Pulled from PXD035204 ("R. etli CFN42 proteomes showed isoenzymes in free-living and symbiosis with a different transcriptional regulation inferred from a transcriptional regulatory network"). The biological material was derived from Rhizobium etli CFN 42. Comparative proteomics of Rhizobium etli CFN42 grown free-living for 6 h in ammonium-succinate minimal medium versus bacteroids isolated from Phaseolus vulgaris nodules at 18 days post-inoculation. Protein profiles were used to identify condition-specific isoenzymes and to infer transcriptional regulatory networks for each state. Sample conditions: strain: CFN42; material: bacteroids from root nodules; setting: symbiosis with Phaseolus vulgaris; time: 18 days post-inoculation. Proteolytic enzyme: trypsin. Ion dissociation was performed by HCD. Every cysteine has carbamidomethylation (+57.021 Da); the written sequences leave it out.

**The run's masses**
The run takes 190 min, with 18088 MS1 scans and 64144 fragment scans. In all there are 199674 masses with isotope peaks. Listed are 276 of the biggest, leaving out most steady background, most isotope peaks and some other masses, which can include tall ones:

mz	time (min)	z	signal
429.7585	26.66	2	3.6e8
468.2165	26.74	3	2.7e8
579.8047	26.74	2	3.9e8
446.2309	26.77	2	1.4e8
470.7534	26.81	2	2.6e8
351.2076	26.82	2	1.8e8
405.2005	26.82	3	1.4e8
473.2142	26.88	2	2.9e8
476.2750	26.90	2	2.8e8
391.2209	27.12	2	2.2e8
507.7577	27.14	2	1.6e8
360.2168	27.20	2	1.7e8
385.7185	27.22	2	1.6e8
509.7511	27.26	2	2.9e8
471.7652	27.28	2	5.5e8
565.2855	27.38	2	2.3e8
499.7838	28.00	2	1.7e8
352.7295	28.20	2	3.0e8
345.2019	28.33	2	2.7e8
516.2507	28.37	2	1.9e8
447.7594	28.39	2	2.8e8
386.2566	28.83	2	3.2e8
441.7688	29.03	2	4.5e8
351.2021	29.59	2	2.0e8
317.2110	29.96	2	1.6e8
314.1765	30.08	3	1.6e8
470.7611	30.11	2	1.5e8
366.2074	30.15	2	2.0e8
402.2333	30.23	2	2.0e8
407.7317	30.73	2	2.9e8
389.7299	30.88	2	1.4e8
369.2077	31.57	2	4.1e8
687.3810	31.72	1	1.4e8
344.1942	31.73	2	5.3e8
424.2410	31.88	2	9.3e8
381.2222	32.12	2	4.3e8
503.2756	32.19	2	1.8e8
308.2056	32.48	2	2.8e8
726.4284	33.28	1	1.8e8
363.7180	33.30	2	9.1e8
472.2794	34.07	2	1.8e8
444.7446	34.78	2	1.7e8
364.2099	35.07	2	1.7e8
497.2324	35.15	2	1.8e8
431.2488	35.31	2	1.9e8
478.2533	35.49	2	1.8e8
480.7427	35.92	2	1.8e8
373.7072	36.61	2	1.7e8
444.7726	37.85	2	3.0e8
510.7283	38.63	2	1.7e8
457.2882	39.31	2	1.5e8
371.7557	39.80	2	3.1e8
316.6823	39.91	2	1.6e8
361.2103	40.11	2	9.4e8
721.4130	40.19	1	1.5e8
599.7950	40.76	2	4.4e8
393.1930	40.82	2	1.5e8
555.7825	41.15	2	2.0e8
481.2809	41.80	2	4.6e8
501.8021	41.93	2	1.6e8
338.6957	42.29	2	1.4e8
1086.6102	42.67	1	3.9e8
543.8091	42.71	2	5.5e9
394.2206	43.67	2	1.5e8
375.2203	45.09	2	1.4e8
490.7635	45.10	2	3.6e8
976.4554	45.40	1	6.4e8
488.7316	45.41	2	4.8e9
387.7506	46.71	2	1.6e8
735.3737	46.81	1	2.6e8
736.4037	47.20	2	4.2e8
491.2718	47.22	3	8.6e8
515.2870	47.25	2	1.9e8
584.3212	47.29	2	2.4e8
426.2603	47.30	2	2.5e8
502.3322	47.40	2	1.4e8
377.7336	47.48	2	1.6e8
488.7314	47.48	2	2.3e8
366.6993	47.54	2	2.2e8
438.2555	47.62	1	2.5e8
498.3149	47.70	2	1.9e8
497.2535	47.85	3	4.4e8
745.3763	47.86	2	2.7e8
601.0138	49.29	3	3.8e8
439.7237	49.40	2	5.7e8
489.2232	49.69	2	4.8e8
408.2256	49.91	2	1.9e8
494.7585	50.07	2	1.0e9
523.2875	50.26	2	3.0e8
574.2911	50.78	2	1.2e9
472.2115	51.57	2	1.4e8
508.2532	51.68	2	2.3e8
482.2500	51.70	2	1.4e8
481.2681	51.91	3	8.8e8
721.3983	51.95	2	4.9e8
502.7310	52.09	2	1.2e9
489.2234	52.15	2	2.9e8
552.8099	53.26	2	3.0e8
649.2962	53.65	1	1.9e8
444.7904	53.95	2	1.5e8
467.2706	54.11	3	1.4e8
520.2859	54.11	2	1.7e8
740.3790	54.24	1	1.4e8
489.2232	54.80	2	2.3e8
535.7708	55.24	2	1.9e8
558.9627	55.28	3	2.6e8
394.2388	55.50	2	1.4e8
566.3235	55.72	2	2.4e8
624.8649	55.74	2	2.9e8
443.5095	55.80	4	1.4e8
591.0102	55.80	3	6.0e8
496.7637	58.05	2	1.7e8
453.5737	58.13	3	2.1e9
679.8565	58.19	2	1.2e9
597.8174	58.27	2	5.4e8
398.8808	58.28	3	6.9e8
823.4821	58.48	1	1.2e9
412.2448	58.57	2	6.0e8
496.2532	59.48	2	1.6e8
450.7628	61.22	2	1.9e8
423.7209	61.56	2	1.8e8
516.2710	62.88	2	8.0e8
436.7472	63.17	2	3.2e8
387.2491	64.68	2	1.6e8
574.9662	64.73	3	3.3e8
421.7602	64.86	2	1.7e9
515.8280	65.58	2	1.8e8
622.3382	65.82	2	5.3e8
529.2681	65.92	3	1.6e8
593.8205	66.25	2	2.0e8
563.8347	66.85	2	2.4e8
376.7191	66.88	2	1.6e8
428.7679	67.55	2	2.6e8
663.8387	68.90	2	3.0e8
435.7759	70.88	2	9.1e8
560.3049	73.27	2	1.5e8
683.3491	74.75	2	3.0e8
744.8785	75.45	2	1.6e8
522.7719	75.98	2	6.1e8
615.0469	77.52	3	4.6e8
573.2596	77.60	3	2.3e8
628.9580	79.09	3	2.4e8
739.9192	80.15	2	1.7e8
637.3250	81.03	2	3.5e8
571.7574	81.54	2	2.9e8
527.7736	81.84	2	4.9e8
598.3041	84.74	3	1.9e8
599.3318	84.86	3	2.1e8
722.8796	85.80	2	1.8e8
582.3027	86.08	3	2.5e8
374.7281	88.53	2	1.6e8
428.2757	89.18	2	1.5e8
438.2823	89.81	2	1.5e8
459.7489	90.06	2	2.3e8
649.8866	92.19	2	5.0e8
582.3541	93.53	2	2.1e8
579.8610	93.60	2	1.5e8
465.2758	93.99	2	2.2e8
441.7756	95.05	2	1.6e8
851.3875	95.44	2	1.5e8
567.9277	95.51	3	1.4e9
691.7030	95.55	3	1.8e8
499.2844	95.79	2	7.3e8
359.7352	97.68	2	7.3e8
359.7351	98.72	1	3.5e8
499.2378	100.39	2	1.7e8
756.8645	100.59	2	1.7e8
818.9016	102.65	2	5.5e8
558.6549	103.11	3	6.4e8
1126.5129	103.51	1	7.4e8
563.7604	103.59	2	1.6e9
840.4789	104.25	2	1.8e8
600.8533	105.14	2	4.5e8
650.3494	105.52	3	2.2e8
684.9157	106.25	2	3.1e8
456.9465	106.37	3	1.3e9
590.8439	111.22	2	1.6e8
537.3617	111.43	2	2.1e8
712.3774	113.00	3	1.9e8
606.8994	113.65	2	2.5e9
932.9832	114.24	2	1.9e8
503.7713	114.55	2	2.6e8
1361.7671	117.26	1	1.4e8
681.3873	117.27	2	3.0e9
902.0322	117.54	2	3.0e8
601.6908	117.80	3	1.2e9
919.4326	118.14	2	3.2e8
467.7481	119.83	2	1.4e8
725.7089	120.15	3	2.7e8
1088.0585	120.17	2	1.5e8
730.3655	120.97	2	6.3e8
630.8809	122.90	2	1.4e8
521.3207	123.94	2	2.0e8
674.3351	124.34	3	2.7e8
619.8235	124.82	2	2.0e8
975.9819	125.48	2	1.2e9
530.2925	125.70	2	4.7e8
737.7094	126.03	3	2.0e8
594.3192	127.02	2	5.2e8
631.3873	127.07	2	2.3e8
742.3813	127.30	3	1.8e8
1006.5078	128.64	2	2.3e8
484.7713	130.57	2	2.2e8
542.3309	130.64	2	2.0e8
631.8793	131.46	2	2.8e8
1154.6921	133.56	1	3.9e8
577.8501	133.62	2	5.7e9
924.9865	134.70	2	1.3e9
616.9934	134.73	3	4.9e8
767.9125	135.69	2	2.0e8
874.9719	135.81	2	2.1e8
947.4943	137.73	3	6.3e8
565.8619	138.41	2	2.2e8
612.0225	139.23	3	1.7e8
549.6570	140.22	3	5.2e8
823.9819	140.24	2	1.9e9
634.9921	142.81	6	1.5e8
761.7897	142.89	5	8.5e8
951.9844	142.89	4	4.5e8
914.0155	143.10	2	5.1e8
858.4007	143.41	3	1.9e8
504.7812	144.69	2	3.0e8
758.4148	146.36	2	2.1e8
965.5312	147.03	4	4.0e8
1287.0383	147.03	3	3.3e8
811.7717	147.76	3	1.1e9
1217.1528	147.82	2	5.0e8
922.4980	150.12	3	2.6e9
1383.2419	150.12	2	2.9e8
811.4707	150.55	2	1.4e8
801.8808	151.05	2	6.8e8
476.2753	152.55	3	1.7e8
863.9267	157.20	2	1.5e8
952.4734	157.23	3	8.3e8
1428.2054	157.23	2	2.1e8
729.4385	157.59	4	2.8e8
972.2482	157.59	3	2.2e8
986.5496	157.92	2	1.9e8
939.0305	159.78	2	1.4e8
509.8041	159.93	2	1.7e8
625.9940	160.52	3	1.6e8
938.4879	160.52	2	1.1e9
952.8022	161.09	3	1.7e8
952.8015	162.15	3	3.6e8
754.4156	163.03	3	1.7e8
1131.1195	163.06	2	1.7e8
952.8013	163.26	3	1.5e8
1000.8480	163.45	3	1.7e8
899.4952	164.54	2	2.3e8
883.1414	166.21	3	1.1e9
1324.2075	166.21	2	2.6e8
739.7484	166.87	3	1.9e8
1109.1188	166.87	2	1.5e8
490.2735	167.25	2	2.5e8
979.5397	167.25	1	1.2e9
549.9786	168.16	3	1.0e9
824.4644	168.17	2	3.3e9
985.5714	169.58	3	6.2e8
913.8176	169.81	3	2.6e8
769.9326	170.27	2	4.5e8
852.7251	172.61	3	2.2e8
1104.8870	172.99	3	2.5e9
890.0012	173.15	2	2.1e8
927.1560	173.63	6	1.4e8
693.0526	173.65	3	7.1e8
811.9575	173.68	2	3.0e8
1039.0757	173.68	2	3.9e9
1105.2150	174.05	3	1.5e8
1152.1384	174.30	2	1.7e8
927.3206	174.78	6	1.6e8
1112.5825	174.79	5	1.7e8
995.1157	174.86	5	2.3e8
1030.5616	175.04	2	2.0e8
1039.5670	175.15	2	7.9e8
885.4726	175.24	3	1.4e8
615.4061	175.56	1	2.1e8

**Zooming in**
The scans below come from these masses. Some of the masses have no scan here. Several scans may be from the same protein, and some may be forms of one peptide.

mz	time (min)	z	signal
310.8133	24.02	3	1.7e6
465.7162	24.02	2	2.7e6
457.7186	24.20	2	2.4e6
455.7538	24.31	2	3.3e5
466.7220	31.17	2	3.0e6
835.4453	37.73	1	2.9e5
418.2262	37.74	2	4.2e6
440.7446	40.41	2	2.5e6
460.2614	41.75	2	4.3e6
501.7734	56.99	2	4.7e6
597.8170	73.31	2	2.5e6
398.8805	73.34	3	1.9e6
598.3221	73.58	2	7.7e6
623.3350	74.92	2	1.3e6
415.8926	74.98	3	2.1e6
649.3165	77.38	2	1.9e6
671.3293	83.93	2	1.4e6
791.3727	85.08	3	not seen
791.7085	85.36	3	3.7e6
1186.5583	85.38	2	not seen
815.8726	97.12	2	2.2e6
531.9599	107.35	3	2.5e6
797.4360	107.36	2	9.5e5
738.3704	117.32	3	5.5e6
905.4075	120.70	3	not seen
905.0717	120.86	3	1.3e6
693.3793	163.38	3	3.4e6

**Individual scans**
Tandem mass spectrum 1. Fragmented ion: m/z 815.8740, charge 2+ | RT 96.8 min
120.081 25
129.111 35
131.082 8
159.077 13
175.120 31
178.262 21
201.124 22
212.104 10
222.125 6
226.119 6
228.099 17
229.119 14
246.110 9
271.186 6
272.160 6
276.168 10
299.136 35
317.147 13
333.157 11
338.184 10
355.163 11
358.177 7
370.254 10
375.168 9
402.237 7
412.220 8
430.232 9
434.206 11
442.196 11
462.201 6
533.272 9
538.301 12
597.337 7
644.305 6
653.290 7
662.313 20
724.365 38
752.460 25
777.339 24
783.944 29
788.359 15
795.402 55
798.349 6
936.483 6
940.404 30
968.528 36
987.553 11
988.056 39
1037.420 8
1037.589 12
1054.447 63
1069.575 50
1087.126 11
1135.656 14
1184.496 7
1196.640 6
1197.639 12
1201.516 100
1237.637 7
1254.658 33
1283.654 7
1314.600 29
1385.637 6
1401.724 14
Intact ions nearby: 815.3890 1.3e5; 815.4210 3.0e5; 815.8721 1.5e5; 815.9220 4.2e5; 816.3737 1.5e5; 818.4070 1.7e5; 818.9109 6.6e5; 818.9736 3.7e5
Putative IDs:
1. SASALFNYDEQETR (confidence 99%)
Protein: histidine kinase (RHE_CH00720, Q2KCA0)
Labelled peaks: 175.120 y1 +R, 276.168 y2 +T, 533.272 y4 +QE, 662.313 y5 +E, 777.339 y6 +D, 940.404 y7 +Y, 1054.447 y8 +N, 1201.516 y9 +F, 1314.600 y10 +L, 1385.637 y11 +A, 159.077 b2 +SA, 246.110 b3 +S, 317.147 b4 +A, 430.232 b5 +L, 644.305 y5-H2O, 1037.420 y8-NH3, 1184.496 y9-NH3, 228.099 b3-H2O, 299.136 b4-H2O, 412.220 b5-H2O, 131.082 a2, 402.237 a5, 272.160 int(SAL), 120.081 immonium F

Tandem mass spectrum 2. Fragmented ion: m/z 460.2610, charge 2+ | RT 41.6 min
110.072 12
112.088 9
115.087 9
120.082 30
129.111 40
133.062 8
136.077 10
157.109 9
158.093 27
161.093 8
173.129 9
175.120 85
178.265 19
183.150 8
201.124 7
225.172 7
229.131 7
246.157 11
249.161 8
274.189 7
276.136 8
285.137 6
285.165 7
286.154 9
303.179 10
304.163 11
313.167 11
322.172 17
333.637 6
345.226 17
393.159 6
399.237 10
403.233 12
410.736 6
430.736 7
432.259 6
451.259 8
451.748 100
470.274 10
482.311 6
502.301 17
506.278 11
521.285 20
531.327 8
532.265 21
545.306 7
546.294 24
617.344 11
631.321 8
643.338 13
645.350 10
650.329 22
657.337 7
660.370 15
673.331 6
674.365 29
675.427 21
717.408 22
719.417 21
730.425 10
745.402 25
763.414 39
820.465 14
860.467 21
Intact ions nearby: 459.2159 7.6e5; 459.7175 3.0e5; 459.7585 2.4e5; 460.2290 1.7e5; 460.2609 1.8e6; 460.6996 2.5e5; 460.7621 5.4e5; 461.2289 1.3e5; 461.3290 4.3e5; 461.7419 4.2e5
Putative IDs:
1. RLEAFGAR (confidence 99%)
Protein: histidine kinase (RHE_CH00720, Q2KCA0)
Labelled peaks: 175.120 y1 +R, 246.157 y2 +A, 303.179 y3 +G, 521.285 y5 +AF, 650.329 y6 +E, 763.414 y7 +L, 399.237 b3 +RLE, 470.274 b4 +A, 617.344 b5 +F, 674.365 b6 +G, 745.402 b7 +A, 157.109 y1-H2O, 158.093 y1-NH3, 229.131 y2-NH3, 286.154 y3-NH3, 657.337 b6-NH3, 717.408 a7, 451.259 parent-H2O++, 451.748 parent-NH3++, 276.136 int(AFG), 112.088 immonium R-NH3, 120.082 immonium F

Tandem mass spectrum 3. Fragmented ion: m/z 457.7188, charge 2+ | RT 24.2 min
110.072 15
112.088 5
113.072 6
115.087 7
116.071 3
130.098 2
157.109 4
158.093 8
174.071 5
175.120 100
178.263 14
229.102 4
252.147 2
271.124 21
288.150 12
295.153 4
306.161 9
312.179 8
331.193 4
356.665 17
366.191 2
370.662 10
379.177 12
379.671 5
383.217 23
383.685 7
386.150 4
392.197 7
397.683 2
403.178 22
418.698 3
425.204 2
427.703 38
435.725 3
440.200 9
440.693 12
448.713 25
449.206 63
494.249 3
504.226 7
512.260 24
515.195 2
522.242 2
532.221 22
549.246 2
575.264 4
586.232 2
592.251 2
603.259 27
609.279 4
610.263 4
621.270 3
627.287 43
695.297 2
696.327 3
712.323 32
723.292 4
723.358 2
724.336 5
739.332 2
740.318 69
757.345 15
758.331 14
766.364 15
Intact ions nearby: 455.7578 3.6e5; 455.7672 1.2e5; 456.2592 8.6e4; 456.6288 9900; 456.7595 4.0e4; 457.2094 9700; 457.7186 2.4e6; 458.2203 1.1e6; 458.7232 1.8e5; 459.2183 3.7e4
Putative IDs:
1. MRDEAHR (confidence 99%)
Protein: UvrABC system protein C (uvrC, Q2KA54)
Labelled peaks: 175.120 y1 +R, 312.179 y2 +H, 383.217 y3 +A, 512.260 y4 +E, 627.287 y5 +D, 392.197 y6++ +R, 288.150 b2 +MR, 403.178 b3 +D, 532.221 b4 +E, 603.259 b5 +A, 740.318 b6 +H, 370.662 b6++, 157.109 y1-H2O, 158.093 y1-NH3, 295.153 y2-NH3, 366.191 y3-NH3, 494.249 y4-H2O, 609.279 y5-H2O, 610.263 y5-NH3, 766.364 y6-NH3, 383.685 y6-NH3++, 271.124 b2-NH3, 386.150 b3-NH3, 515.195 b4-NH3, 586.232 b5-NH3, 723.292 b6-NH3, 504.226 a4, 575.264 a5, 712.323 a6, 448.713 parent-H2O++, 449.206 parent-NH3++, 110.072 immonium H, 112.088 immonium R-NH3

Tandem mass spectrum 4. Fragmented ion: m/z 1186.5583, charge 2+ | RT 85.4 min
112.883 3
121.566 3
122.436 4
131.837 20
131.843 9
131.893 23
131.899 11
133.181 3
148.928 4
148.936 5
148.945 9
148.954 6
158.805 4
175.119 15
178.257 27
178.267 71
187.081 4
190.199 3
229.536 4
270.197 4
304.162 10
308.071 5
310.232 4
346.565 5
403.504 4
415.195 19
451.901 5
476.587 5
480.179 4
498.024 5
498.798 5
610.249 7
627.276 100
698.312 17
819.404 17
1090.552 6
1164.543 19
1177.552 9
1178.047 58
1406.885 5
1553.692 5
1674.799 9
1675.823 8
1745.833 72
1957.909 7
Putative IDs:
1. REEPDAPPTGTTATEAAPFEER (confidence 90%)
Protein: histidine kinase (RHE_CH00720, Q2KCA0)
Labelled peaks: 175.119 y1 +R, 304.162 y2 +E, 819.404 y7, 1674.799 y16, 1745.833 y17 +A, 1957.909 y19 +PD, 415.195 b3 +REE, 627.276 b5 +PD, 698.312 b6 +A, 1553.692 b15, 610.249 b5-NH3, 1177.552 parent-H2O++, 1178.047 parent-NH3++

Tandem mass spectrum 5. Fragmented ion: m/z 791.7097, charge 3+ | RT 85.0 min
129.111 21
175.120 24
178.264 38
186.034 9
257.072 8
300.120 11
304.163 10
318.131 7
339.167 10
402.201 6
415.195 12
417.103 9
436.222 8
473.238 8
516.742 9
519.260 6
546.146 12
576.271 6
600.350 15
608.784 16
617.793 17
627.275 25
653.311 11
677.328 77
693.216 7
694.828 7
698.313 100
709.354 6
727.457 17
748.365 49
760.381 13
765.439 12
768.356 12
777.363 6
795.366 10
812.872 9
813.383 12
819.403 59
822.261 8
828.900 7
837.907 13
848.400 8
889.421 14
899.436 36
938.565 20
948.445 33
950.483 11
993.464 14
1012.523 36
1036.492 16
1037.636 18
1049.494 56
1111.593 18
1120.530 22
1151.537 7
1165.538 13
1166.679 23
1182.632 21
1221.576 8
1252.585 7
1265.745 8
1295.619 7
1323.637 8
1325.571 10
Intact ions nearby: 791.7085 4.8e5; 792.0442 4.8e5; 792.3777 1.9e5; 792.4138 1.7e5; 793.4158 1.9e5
Putative IDs:
1. REEPDAPPTGTTATEAAPFEER with an M+1 precursor (confidence 99%)
Protein: histidine kinase (RHE_CH00720, Q2KCA0)
Labelled peaks: 175.120 y1 +R, 304.163 y2 +E, 677.328 y5 +PFE, 339.167 y5++, 748.365 y6 +A, 819.403 y7 +A, 948.445 y8 +E, 1049.494 y9 +T, 1120.530 y10 +A, 1221.576 y11 +T, 837.907 y16++, 415.195 b3 +REE, 627.275 b5 +PD, 698.313 b6 +A, 795.366 b7 +P, 993.464 b9 +PT, 1151.537 b11 +GT, 576.271 b11++, 1252.585 b12 +T, 777.363 b15++ +ATE, 812.872 b16++ +A, 848.400 b17++ +A, 828.900 y16-H2O++, 516.742 b10-H2O++, 617.793 b12-H2O++, 653.311 b13-H2O++, 768.356 b15-H2O++

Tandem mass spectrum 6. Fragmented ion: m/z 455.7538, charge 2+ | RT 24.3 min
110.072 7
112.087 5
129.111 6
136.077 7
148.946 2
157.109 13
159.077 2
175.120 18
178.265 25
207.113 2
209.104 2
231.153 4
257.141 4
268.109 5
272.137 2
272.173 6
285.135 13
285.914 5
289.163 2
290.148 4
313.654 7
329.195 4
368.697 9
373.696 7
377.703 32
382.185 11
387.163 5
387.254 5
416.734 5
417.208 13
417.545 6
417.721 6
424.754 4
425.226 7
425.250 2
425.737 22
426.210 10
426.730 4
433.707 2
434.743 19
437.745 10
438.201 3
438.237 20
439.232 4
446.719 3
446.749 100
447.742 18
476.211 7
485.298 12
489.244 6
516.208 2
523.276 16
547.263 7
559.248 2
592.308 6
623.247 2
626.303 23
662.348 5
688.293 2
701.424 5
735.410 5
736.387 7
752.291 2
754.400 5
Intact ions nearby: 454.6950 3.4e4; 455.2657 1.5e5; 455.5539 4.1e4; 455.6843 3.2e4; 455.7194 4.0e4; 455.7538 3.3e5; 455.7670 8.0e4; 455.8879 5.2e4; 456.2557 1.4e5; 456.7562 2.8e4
Putative IDs:
1. RPGDGRPR (confidence 85%)
Protein: Ribonuclease P protein component (rnpA, Q2KD26)
Labelled peaks: 175.120 y1 +R, 272.173 y2 +P, 485.298 y4 +GR, 754.400 y7 +PGD, 377.703 y7++, 426.210 b4, 736.387 b7 +GRP, 368.697 b7++, 157.109 y1-H2O, 446.749 parent-H2O++, 112.087 immonium R-NH3

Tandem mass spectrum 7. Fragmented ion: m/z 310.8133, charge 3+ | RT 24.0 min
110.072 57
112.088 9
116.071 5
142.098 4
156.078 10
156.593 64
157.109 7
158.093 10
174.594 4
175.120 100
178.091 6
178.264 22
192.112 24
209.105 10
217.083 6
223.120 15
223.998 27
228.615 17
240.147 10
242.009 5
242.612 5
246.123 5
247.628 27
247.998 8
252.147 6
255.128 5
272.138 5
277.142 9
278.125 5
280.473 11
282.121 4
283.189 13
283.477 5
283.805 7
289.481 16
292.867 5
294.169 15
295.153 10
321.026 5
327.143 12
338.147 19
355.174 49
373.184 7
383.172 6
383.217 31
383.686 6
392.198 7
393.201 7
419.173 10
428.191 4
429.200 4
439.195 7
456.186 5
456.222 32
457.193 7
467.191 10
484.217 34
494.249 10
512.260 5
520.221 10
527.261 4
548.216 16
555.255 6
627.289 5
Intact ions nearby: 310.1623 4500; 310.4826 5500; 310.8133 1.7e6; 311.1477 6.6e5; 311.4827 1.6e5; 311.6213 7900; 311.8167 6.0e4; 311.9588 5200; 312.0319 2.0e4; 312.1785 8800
Compared with scan 3, this peptide measures about 16.00 Da heavier. Recurring here: that scan's y1, y3, y4, y5 and y6++. Moved by the same mass: scan 3's b3 to 419.173, b4 to 548.216.
Putative IDs:
1. M(ox)RDEAHR (confidence 99%)
Protein: UvrABC system protein C (uvrC, Q2KA54)
Labelled peaks: 175.120 y1 +R, 156.593 y2++ +H, 383.217 y3 +A, 192.112 y3++, 512.260 y4 +E, 627.289 y5 +D, 392.198 y6++ +R, 419.173 b3 +M(ox)RD, 548.216 b4 +E, 157.109 y1-H2O, 158.093 y1-NH3, 294.169 y2-H2O, 295.153 y2-NH3, 494.249 y4-H2O, 247.628 y4-H2O++, 383.686 y6-NH3++, 240.147 b2-CH4SO, 355.174 b3-CH4SO, 484.217 b4-CH4SO, 555.255 b5-CH4SO, 520.221 a4, 289.481 parent-CH4SO+++, 209.105 int(AH), 272.138 int(RD), 338.147 int(EAH), 110.072 immonium H, 112.088 immonium R-NH3

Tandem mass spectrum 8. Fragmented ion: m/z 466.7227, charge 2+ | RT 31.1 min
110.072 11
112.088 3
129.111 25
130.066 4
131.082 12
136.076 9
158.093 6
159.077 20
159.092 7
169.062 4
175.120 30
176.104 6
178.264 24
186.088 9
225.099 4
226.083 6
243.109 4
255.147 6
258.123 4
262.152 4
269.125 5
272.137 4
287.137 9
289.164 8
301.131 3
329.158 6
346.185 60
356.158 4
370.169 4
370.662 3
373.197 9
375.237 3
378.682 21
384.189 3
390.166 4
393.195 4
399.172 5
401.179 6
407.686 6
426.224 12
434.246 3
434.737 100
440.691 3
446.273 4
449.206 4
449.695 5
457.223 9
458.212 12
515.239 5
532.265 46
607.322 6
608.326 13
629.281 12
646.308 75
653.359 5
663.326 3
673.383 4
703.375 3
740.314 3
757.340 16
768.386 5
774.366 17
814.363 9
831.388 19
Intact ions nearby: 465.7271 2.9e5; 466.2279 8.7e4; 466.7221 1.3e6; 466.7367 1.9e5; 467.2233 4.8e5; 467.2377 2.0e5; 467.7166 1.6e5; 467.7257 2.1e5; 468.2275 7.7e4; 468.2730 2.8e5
Putative IDs:
1. TGQNWGNR (confidence 99%)
Protein: UvrABC system protein C (uvrC, Q2KA54)
Labelled peaks: 175.120 y1 +R, 289.164 y2 +N, 346.185 y3 +G, 532.265 y4 +W, 646.308 y5 +N, 774.366 y6 +Q, 831.388 y7 +G, 159.077 b2 +TG, 287.137 b3 +Q, 401.179 b4 +N, 158.093 y1-NH3, 272.137 y2-NH3, 329.158 y3-NH3, 515.239 y4-NH3, 258.123 y4-NH3++, 629.281 y5-NH3, 757.340 y6-NH3, 814.363 y7-NH3, 407.686 y7-NH3++, 269.125 b3-H2O, 740.314 b7-H2O, 131.082 a2, 458.212 parent-NH3++, 186.088 int(GQ), 243.109 int(QN), 301.131 int(NW), 112.088 immonium R-NH3, 159.092 immonium W

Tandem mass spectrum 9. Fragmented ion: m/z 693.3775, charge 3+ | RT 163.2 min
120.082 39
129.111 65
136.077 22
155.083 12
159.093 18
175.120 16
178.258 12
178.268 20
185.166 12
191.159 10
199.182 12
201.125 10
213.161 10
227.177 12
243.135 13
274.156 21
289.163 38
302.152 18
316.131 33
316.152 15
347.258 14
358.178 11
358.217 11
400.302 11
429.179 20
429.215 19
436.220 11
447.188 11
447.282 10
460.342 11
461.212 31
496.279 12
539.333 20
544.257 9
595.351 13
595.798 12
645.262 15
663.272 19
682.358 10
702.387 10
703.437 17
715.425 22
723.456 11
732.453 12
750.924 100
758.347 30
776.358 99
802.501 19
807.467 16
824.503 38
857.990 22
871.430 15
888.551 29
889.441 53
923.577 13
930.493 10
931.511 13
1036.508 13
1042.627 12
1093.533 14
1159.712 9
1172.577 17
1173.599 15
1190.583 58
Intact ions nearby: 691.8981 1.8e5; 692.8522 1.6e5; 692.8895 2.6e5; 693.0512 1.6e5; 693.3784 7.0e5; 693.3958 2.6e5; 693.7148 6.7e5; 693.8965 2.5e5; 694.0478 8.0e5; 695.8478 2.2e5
Putative IDs:
1. ESFTLPPRDPVLYFIQR (confidence 85%)
Protein: UvrABC system protein C (uvrC, Q2KA54)
Labelled peaks: 175.120 y1 +R, 750.924 y12++, 807.467 y13++ +L, 857.990 y14++ +T, 447.188 b4-H2O, 120.082 immonium F, 136.077 immonium Y
Probable co-eluting peptide: SLDFVTAIPLGPR, 2+, precursor 693.40. Ions: 201.125 b2, 316.152 b3, 539.333 y5, 723.456 y7, 824.503 y8, 923.577 y9

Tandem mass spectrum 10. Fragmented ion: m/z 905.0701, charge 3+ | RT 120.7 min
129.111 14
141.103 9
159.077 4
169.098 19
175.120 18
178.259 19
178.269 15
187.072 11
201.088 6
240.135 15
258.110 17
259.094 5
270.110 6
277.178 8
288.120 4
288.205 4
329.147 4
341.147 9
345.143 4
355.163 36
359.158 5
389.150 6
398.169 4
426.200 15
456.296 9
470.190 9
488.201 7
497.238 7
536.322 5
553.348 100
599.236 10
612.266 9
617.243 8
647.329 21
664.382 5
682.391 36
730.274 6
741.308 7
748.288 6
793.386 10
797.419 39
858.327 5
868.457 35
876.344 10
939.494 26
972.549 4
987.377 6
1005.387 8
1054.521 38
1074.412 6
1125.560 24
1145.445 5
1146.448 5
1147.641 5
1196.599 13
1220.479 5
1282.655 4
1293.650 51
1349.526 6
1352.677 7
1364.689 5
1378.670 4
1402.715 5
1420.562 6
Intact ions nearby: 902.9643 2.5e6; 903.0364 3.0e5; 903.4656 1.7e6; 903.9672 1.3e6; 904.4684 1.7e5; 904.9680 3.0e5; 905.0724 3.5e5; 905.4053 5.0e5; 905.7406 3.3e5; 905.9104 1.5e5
Putative IDs:
1. ESAAEEMQESAGEAPAADAADEPPALR (confidence 99%)
Protein: histidine kinase (RHE_CH00720, Q2KCA0)
Labelled peaks: 175.120 y1 +R, 288.205 y2 +L, 456.296 y4 +PA, 553.348 y5 +P, 277.178 y5++, 682.391 y6 +E, 797.419 y7 +D, 868.457 y8 +A, 939.494 y9 +A, 1054.521 y10 +D, 1125.560 y11 +A, 1196.599 y12 +A, 1293.650 y13 +P, 647.329 y13++, 1364.689 y14 +A, 288.120 b3 +ESA, 359.158 b4 +A, 488.201 b5 +E, 617.243 b6 +E, 748.288 b7 +M, 876.344 b8 +Q, 1005.387 b9 +E, 1220.479 b12 +SAG, 1349.526 b13 +E, 1420.562 b14 +A, 536.322 y5-NH3, 664.382 y6-H2O, 270.110 b3-H2O, 341.147 b4-H2O, 470.190 b5-H2O, 599.236 b6-H2O, 730.274 b7-H2O, 858.327 b8-H2O, 987.377 b9-H2O, 1074.412 b10-H2O, 1145.445 b11-H2O, 141.103 int(AP-CO), 159.077 int(SA), 169.098 int(AP), 187.072 int(GE), 201.088 int(AE), 240.135 int(APA), 258.110 int(QE), 259.094 int(EE), 329.147 int(AGEA), 345.143 int(QES), 355.163 int(GEAP), 389.150 int(EMQ), 426.200 int(PAADA), 497.238 int(PAADAA), 1146.448 b11-H2O M+1

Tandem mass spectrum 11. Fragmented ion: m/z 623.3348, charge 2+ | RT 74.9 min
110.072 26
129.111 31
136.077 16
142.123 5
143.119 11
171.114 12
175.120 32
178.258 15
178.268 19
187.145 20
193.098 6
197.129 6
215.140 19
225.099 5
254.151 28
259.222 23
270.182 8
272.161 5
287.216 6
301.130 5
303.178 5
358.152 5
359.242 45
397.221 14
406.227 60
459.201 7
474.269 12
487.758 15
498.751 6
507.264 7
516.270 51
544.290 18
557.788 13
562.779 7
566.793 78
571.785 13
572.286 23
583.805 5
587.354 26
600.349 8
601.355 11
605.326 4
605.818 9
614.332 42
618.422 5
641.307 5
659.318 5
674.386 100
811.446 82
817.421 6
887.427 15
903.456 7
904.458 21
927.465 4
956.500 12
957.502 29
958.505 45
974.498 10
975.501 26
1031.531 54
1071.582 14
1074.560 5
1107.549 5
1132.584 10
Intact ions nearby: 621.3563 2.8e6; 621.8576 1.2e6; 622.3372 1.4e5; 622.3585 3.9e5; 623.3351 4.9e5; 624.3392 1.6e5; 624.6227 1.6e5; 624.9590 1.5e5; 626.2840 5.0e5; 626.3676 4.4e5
Putative IDs:
1. LTGYHSLDALR (confidence 99%)
Protein: histidine kinase (RHE_CH00720, Q2KCA0)
Labelled peaks: 175.120 y1 +R, 359.242 y3 +AL, 474.269 y4 +D, 587.354 y5 +L, 674.386 y6 +S, 811.446 y7 +H, 406.227 y7++, 487.758 y8++ +Y, 1031.531 y9 +G, 516.270 y9++, 1132.584 y10 +T, 566.793 y10++, 215.140 b2 +LT, 272.161 b3 +G, 572.286 b5 +YH, 659.318 b6 +S, 887.427 b8 +LD, 397.221 y7-H2O++, 956.500 y8-H2O, 507.264 y9-H2O++, 557.788 y10-H2O++, 197.129 b2-H2O, 254.151 b3-H2O, 641.307 b6-H2O, 187.145 a2, 544.290 a5, 614.332 parent-H2O++, 225.099 int(HS), 301.130 int(YH), 358.152 int(GYH), 459.201 int(TGYH), 110.072 immonium H, 136.077 immonium Y

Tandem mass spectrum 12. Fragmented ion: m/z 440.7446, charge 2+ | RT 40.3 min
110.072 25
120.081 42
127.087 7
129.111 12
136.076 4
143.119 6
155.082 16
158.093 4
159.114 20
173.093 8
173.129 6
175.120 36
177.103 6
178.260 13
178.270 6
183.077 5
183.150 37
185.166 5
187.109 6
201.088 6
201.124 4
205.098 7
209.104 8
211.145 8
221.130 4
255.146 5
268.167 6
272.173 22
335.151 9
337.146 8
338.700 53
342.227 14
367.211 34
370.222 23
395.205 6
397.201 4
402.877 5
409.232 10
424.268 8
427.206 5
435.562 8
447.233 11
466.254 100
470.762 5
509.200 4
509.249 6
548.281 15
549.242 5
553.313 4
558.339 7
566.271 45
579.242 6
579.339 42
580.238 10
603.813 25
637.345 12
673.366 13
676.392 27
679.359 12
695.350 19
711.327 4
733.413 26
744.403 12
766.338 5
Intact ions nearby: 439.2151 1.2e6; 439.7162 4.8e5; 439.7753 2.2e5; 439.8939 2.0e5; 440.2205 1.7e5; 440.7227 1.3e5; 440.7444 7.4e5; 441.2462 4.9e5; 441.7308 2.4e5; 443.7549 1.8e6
Putative IDs:
1. FGPIGHPR (confidence 99%)
Protein: histidine kinase (RHE_CH00720, Q2KCA0)
Labelled peaks: 175.120 y1 +R, 272.173 y2 +P, 409.232 y3 +H, 466.254 y4 +G, 579.339 y5 +I, 676.392 y6 +P, 338.700 y6++, 733.413 y7 +G, 367.211 y7++, 205.098 b2 +FG, 158.093 y1-NH3, 255.146 y2-NH3, 177.103 a2, 127.087 int(GP-CO), 155.082 int(GP), 183.150 int(PI-CO), 211.145 int(PI), 268.167 int(GPI), 110.072 immonium H, 120.081 immonium F

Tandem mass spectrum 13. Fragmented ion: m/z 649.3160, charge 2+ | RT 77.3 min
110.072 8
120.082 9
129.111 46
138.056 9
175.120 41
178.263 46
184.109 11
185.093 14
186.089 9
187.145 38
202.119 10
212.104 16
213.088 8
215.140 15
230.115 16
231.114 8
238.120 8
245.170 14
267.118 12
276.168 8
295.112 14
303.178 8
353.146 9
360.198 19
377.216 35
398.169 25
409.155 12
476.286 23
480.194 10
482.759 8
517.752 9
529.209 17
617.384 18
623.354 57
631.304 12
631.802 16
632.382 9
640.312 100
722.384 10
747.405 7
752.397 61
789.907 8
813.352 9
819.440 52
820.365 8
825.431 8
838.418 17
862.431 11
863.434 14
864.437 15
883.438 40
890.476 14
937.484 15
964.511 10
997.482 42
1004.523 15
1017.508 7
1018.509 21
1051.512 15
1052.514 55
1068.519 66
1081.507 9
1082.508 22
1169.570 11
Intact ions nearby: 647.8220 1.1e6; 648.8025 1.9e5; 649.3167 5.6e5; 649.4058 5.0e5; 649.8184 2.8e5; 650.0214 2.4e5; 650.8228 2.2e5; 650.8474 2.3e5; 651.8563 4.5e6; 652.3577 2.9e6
Putative IDs:
1. QTANMEFVTTR (confidence 99%)
Protein: UvrABC system protein C (uvrC, Q2KA54)
Labelled peaks: 175.120 y1 +R, 276.168 y2 +T, 377.216 y3 +T, 476.286 y4 +V, 623.354 y5 +F, 752.397 y6 +E, 883.438 y7 +M, 997.482 y8 +N, 1068.519 y9 +A, 1169.570 y10 +T, 230.115 b2 +QT, 303.178 y5-H2O++, 212.104 b2-H2O, 213.088 b2-NH3, 398.169 b4-NH3, 529.209 b5-NH3, 202.119 a2, 640.312 parent-H2O++, 186.089 int(AN), 120.082 immonium F

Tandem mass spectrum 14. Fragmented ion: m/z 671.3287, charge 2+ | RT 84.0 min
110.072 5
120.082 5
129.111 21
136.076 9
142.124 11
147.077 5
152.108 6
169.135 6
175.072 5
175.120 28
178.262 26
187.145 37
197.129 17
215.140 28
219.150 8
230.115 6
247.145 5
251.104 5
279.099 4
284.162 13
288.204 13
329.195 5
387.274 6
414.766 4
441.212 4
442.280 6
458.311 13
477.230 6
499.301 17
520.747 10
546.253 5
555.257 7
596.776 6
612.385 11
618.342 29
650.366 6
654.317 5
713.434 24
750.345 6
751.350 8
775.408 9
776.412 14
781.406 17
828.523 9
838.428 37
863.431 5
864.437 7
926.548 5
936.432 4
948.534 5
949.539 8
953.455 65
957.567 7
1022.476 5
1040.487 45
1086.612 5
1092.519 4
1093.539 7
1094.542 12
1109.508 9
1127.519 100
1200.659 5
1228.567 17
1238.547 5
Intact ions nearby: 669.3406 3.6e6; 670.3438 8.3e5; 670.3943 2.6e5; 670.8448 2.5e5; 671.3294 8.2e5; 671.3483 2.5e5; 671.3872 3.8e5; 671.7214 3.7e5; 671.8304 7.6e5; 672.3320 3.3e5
Putative IDs:
1. LTSSN(deam)GYCAVIR (confidence 99%)
Protein: histidine kinase (RHE_CH00720, Q2KCA0)
Labelled peaks: 175.120 y1 +R, 288.204 y2 +I, 387.274 y3 +V, 458.311 y4 +A, 618.342 y5 +C, 781.406 y6 +Y, 838.428 y7 +G, 953.455 y8 +N(deam), 477.230 y8++, 1040.487 y9 +S, 520.747 y9++, 1127.519 y10 +S, 1228.567 y11 +T, 215.140 b2 +LT, 936.432 y8-NH3, 1022.476 y9-H2O, 1109.508 y10-H2O, 555.257 y10-H2O++, 197.129 b2-H2O, 284.162 b3-H2O, 187.145 a2, 147.077 int(SS-CO), 175.072 int(SS), 136.076 immonium Y

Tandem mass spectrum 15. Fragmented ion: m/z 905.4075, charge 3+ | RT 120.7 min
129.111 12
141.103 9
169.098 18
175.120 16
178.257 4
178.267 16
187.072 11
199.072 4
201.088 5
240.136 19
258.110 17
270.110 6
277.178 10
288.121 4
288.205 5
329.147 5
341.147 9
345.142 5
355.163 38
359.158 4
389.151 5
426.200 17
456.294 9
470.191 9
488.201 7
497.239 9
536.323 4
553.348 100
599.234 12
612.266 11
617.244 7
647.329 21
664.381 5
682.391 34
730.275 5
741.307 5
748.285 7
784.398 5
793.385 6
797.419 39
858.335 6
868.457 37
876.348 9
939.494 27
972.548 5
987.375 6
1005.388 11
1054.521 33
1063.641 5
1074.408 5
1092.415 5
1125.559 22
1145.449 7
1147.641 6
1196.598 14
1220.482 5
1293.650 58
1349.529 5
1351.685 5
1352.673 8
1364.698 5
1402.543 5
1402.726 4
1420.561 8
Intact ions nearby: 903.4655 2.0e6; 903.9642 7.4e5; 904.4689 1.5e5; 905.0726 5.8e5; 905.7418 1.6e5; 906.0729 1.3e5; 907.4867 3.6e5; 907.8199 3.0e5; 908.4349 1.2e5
Putative IDs:
1. ESAAEEMQESAGEAPAADAADEPPALR with an M+1 precursor (confidence 99%)
Protein: histidine kinase (RHE_CH00720, Q2KCA0)
Labelled peaks: 175.120 y1 +R, 288.205 y2 +L, 456.294 y4 +PA, 553.348 y5 +P, 277.178 y5++, 682.391 y6 +E, 797.419 y7 +D, 868.457 y8 +A, 939.494 y9 +A, 1054.521 y10 +D, 1125.559 y11 +A, 1196.598 y12 +A, 1293.650 y13 +P, 647.329 y13++, 1364.698 y14 +A, 288.121 b3 +ESA, 359.158 b4 +A, 488.201 b5 +E, 617.244 b6 +E, 748.285 b7 +M, 876.348 b8 +Q, 1005.388 b9 +E, 1092.415 b10 +S, 1220.482 b12 +AG, 1349.529 b13 +E, 1420.561 b14 +A, 536.323 y5-NH3, 664.381 y6-H2O, 199.072 b2-H2O, 270.110 b3-H2O, 341.147 b4-H2O, 470.191 b5-H2O, 599.234 b6-H2O, 730.275 b7-H2O, 858.335 b8-H2O, 987.375 b9-H2O, 1074.408 b10-H2O, 1145.449 b11-H2O, 1402.543 b14-H2O, 141.103 int(AP-CO), 169.098 int(AP), 187.072 int(GE), 201.088 int(AE), 240.136 int(APA), 258.110 int(QE), 329.147 int(AGEA), 345.142 int(QES), 355.163 int(GEAP), 389.151 int(EMQ), 426.200 int(PAADA), 497.239 int(PAADAA)

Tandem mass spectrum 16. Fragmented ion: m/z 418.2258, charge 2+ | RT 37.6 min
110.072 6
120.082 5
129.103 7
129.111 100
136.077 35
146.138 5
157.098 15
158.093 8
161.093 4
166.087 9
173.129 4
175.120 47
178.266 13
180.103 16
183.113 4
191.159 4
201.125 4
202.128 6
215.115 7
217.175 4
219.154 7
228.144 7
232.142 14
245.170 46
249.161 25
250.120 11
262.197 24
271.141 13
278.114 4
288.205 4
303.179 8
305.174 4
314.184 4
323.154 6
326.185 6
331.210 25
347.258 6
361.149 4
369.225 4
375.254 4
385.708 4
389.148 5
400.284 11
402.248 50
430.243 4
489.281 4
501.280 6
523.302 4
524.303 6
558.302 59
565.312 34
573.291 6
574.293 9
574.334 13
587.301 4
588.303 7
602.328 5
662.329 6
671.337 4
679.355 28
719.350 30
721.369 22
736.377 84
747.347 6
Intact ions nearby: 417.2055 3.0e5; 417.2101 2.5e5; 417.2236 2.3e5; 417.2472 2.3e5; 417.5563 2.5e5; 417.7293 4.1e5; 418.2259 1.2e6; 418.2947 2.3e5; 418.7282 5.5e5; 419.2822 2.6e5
Putative IDs:
1. VGNYAVGR (confidence 99%)
Protein: UvrABC system protein C (uvrC, Q2KA54)
Labelled peaks: 175.120 y1 +R, 232.142 y2 +G, 331.210 y3 +V, 402.248 y4 +A, 565.312 y5 +Y, 679.355 y6 +N, 736.377 y7 +G, 157.098 b2 +VG, 271.141 b3 +N, 158.093 y1-NH3, 215.115 y2-NH3, 314.184 y3-NH3, 662.329 y6-NH3, 719.350 y7-NH3, 129.103 a2, 250.120 int(NY-CO), 278.114 int(NY), 136.077 immonium Y
Probable co-eluting peptide: LYGASPAR, 2+, precursor 417.73. Ions: 430.243 y4, 501.280 y5, 558.302 y6, 721.369 y7

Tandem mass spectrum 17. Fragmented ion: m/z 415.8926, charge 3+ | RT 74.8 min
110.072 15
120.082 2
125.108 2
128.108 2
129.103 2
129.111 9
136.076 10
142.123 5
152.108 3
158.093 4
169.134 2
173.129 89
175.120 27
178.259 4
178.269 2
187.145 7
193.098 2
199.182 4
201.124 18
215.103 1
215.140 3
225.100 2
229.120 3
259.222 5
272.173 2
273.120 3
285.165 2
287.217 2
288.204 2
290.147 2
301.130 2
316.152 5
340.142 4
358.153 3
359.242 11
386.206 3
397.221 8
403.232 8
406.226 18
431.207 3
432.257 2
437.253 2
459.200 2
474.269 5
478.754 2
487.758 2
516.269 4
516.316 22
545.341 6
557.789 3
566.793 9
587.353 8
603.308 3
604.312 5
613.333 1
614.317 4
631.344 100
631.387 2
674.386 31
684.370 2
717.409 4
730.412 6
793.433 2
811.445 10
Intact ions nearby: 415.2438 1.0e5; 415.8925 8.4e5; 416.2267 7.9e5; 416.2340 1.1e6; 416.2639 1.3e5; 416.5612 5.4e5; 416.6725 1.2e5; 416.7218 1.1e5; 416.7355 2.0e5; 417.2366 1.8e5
Same neutral mass as scan 11, in a different charge state and at about the same time. Shared peaks include scan 11's y4, y5, y6, y7, y7++, y8++, y9++ and y10++.
Putative IDs:
1. LTGYHSLDALR (confidence 99%)
Protein: histidine kinase (RHE_CH00720, Q2KCA0)
Labelled peaks: 175.120 y1 +R, 288.204 y2 +L, 359.242 y3 +A, 474.269 y4 +D, 587.353 y5 +L, 674.386 y6 +S, 811.445 y7 +H, 406.226 y7++, 487.758 y8++ +Y, 516.269 y9++ +G, 566.793 y10++ +T, 215.140 b2 +LT, 158.093 y1-NH3, 793.433 y7-H2O, 397.221 y7-H2O++, 478.754 y8-H2O++, 557.789 y10-H2O++, 187.145 a2, 316.152 int(SLD), 358.153 int(GYH), 459.200 int(TGYH), 110.072 immonium H, 136.076 immonium Y

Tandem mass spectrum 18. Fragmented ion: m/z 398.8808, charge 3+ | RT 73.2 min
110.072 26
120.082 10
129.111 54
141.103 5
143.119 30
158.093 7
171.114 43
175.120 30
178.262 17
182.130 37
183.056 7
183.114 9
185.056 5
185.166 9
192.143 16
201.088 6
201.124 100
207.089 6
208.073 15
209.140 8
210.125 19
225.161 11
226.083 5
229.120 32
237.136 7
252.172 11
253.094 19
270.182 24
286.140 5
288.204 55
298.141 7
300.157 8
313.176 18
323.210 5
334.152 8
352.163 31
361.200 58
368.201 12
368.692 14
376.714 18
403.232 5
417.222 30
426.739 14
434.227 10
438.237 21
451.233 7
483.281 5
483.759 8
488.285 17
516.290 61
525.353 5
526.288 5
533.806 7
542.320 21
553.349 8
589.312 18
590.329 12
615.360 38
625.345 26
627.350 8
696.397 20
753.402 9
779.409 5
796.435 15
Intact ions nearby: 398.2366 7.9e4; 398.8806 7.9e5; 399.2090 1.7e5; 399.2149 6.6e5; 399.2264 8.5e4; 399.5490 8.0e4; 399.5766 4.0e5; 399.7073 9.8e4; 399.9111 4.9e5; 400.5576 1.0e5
Putative IDs:
1. DLVDHVVGNAR (confidence 99%)
Protein: UvrABC system protein C (uvrC, Q2KA54)
Labelled peaks: 175.120 y1 +R, 417.222 y4 +GNA, 516.290 y5 +V, 615.360 y6 +V, 376.714 y7++ +H, 434.227 y8++ +D, 483.759 y9++ +V, 229.120 b2 +DL, 158.093 y1-NH3, 368.201 y7-NH3++, 201.124 a2, 352.163 int(VDH), 451.233 int(VDHV), 110.072 immonium H

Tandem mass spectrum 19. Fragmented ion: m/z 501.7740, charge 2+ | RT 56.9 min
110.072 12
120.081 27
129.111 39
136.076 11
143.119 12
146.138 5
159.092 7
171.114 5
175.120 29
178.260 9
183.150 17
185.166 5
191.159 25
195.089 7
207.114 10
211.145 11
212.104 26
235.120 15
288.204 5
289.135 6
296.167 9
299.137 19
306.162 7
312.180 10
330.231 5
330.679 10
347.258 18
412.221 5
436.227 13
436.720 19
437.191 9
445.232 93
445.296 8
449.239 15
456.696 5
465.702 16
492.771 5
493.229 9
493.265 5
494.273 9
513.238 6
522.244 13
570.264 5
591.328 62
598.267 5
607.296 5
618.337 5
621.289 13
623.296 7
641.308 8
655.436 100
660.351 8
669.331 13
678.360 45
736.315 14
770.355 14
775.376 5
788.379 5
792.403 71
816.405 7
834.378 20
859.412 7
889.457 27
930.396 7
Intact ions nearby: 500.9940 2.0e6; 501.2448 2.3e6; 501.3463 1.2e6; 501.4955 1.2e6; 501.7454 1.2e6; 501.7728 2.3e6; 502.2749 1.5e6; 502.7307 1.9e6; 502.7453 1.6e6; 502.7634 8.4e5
Putative IDs:
1. LPNSPGVYR (confidence 99%)
Protein: UvrABC system protein C (uvrC, Q2KA54)
Labelled peaks: 175.120 y1 +R, 494.273 y4 +GVY, 591.328 y5 +P, 296.167 y5++, 678.360 y6 +S, 792.403 y7 +N, 889.457 y8 +P, 445.232 y8++, 211.145 b2 +LP, 412.221 b4 +NS, 660.351 y6-H2O, 330.679 y6-H2O++, 775.376 y7-NH3, 436.227 y8-H2O++, 436.720 y8-NH3++, 183.150 a2, 492.771 parent-H2O++, 493.265 parent-NH3++, 212.104 int(PN), 299.137 int(PNS), 136.076 immonium Y

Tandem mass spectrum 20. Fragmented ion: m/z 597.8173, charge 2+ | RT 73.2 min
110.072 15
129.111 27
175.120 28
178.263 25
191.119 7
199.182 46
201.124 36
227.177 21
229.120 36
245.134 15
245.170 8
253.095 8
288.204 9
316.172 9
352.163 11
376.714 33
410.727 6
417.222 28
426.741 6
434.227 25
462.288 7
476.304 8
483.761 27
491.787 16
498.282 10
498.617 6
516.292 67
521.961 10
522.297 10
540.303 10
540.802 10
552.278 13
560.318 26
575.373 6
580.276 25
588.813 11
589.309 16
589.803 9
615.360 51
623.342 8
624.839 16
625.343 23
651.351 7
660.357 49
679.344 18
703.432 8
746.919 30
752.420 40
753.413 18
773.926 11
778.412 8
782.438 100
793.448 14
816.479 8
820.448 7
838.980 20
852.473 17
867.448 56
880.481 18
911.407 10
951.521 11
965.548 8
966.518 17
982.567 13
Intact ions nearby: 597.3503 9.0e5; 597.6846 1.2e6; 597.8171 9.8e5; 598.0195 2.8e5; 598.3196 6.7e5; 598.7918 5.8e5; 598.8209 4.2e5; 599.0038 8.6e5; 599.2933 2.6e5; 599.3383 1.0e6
The same neutral mass as scan 18, in a different charge state and at about the same time. Recurring here: that scan's b2, y1, y4, y5, y6, y7++, y8++ and y9++.
Putative IDs:
1. DLVDHVVGNAR (confidence 99%)
Protein: UvrABC system protein C (uvrC, Q2KA54)
Labelled peaks: 175.120 y1 +R, 417.222 y4 +GNA, 516.292 y5 +V, 615.360 y6 +V, 752.420 y7 +H, 376.714 y7++, 867.448 y8 +D, 434.227 y8++, 966.518 y9 +V, 483.761 y9++, 540.303 y10++ +L, 229.120 b2 +DL, 580.276 b5 +VDH, 679.344 b6 +V, 778.412 b7 +V, 201.124 a2, 552.278 a5, 651.351 a6, 588.813 parent-H2O++, 589.309 parent-NH3++, 253.095 int(DH), 352.163 int(VDH), 110.072 immonium H, 540.802 y10++ M+1

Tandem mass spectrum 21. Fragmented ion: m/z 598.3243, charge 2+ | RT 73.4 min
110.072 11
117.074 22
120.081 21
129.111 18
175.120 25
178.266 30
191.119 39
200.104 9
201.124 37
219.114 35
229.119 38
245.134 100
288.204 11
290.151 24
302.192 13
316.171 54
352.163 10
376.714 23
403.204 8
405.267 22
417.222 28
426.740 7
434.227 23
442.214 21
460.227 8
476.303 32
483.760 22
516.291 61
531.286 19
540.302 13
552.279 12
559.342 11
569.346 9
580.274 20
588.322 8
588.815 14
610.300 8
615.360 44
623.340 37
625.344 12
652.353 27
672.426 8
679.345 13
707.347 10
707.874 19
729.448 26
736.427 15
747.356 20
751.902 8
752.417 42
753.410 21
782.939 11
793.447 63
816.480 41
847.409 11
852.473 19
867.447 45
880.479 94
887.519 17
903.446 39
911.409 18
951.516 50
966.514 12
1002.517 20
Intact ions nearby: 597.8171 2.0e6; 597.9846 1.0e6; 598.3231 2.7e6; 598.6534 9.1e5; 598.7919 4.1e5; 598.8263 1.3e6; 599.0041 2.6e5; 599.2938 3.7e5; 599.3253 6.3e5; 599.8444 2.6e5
Putative IDs:
1. DLVDHVVGNAR with an M+1 precursor (confidence 90%)
Protein: UvrABC system protein C (uvrC, Q2KA54)
Labelled peaks: 175.120 y1 +R, 417.222 y4 +GNA, 516.291 y5 +V, 615.360 y6 +V, 752.417 y7 +H, 376.714 y7++, 867.447 y8 +D, 434.227 y8++, 966.514 y9 +V, 483.760 y9++, 540.302 y10++ +L, 229.119 b2 +DL, 580.274 b5 +VDH, 679.345 b6 +V, 201.124 a2, 552.279 a5, 588.815 parent-H2O++, 352.163 int(VDH), 110.072 immonium H

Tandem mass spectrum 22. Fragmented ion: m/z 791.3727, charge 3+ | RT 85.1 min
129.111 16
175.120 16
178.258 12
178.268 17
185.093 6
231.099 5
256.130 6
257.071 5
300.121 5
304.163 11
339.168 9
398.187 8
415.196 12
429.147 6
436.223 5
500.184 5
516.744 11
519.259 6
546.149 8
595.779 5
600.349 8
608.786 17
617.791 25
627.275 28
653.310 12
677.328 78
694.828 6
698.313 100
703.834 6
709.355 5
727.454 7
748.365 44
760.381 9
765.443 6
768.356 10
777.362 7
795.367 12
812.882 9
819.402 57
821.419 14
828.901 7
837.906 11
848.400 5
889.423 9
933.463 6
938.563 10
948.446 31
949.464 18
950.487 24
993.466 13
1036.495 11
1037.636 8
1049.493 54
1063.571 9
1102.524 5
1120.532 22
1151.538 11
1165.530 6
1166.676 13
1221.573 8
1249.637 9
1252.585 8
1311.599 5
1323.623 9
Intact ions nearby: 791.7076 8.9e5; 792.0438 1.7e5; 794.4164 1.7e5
Same neutral mass as scan 4, in a different charge state and at about the same time. The peaks in common include that scan's b3, b5, b6, y1, y2 and y7.
Putative IDs:
1. REEPDAPPTGTTATEAAPFEER (confidence 99%)
Protein: histidine kinase (RHE_CH00720, Q2KCA0)
Labelled peaks: 175.120 y1 +R, 304.163 y2 +E, 677.328 y5 +PFE, 339.168 y5++, 748.365 y6 +A, 819.402 y7 +A, 948.446 y8 +E, 1049.493 y9 +T, 1120.532 y10 +A, 1221.573 y11 +T, 837.906 y16++, 415.196 b3 +REE, 627.275 b5 +PD, 698.313 b6 +A, 795.367 b7 +P, 398.187 b7++, 993.466 b9 +PT, 1151.538 b11 +GT, 1252.585 b12 +T, 1323.623 b13 +A, 777.362 b15++ +TE, 812.882 b16++ +A, 848.400 b17++ +A, 1102.524 y10-H2O, 828.901 y16-H2O++, 516.744 b10-H2O++, 617.791 b12-H2O++, 653.310 b13-H2O++, 703.834 b14-H2O++, 768.356 b15-H2O++, 231.099 int(TE), 256.130 int(PTG)

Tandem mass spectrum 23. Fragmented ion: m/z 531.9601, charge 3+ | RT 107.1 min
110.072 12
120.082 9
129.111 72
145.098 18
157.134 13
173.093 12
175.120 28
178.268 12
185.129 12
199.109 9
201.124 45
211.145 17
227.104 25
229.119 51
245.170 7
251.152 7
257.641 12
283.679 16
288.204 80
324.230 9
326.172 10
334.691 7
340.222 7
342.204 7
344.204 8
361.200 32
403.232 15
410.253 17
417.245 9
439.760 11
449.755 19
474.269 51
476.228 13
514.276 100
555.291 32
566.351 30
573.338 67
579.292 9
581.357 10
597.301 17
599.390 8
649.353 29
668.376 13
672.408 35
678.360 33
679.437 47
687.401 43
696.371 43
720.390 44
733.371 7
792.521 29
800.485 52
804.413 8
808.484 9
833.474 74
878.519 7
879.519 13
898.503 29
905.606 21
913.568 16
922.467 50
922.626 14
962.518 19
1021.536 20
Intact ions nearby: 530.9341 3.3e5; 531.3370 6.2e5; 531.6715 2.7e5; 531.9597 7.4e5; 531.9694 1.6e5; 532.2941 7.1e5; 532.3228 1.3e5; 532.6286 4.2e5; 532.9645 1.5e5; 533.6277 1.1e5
Putative IDs:
1. TALSHSVPEVVADLR (confidence 99%)
Protein: histidine kinase (RHE_CH00720, Q2KCA0)
Labelled peaks: 175.120 y1 +R, 288.204 y2 +L, 403.232 y3 +D, 474.269 y4 +A, 573.338 y5 +V, 672.408 y6 +V, 898.503 y8 +PE, 449.755 y8++, 173.093 b2 +TA, 597.301 b6, 696.371 b7 +V, 922.467 b9 +PE, 1021.536 b10 +V, 579.292 b6-H2O, 678.360 b7-H2O, 145.098 a2, 668.376 a7, 326.172 int(VPE), 110.072 immonium H

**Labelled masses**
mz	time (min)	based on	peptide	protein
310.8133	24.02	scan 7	M(ox)RDEAHR	uvrC
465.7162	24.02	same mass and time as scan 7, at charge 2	M(ox)RDEAHR	uvrC
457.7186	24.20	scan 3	MRDEAHR	uvrC
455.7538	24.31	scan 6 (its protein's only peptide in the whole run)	RPGDGRPR	rnpA (rests on one peptide)
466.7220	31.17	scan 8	TGQNWGNR	uvrC
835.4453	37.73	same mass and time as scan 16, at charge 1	VGNYAVGR	uvrC
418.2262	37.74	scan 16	VGNYAVGR	uvrC
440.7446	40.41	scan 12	FGPIGHPR	histidine kinase (Q2KCA0)
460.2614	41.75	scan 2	RLEAFGAR	histidine kinase (Q2KCA0)
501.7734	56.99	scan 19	LPNSPGVYR	uvrC
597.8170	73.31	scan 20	DLVDHVVGNAR	uvrC
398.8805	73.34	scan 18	DLVDHVVGNAR	uvrC
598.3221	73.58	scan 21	DLVDHVVGNAR with an M+1 precursor	uvrC
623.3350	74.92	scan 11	LTGYHSLDALR	histidine kinase (Q2KCA0)
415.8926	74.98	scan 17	LTGYHSLDALR	histidine kinase (Q2KCA0)
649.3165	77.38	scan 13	QTANMEFVTTR	uvrC
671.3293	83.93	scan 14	LTSSN(deam)GYCAVIR	histidine kinase (Q2KCA0)
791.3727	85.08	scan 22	REEPDAPPTGTTATEAAPFEER	histidine kinase (Q2KCA0)
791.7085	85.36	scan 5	REEPDAPPTGTTATEAAPFEER with an M+1 precursor	histidine kinase (Q2KCA0)
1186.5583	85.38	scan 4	REEPDAPPTGTTATEAAPFEER	histidine kinase (Q2KCA0)
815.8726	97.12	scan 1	SASALFNYDEQETR	histidine kinase (Q2KCA0)
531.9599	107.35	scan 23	TALSHSVPEVVADLR	histidine kinase (Q2KCA0)
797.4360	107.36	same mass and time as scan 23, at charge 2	TALSHSVPEVVADLR	histidine kinase (Q2KCA0)
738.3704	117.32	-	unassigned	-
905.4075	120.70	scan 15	ESAAEEMQESAGEAPAADAADEPPALR with an M+1 precursor	histidine kinase (Q2KCA0)
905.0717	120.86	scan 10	ESAAEEMQESAGEAPAADAADEPPALR	histidine kinase (Q2KCA0)
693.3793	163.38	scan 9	ESFTLPPRDPVLYFIQR	uvrC

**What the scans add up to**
- Scans 1, 2, 4, 5, 10, 11, 12, 14, 15, 17, 22 and 23: 8 peptides of histidine kinase (RHE_CH00720, Q2KCA0). These scans cover residues 595-621, 658-687, 799-809, 927-940, 997-1008, 1064-1071 and 1137-1151 of its 1266 residues.
- Scans 3, 7, 8, 9, 13, 16, 18, 19, 20 and 21: 7 peptides of UvrABC system protein C (uvrC, Q2KA54). These scans cover residues 63-71, 92-99, 111-121, 323-330, 399-409 and 581-604 of its 679 residues.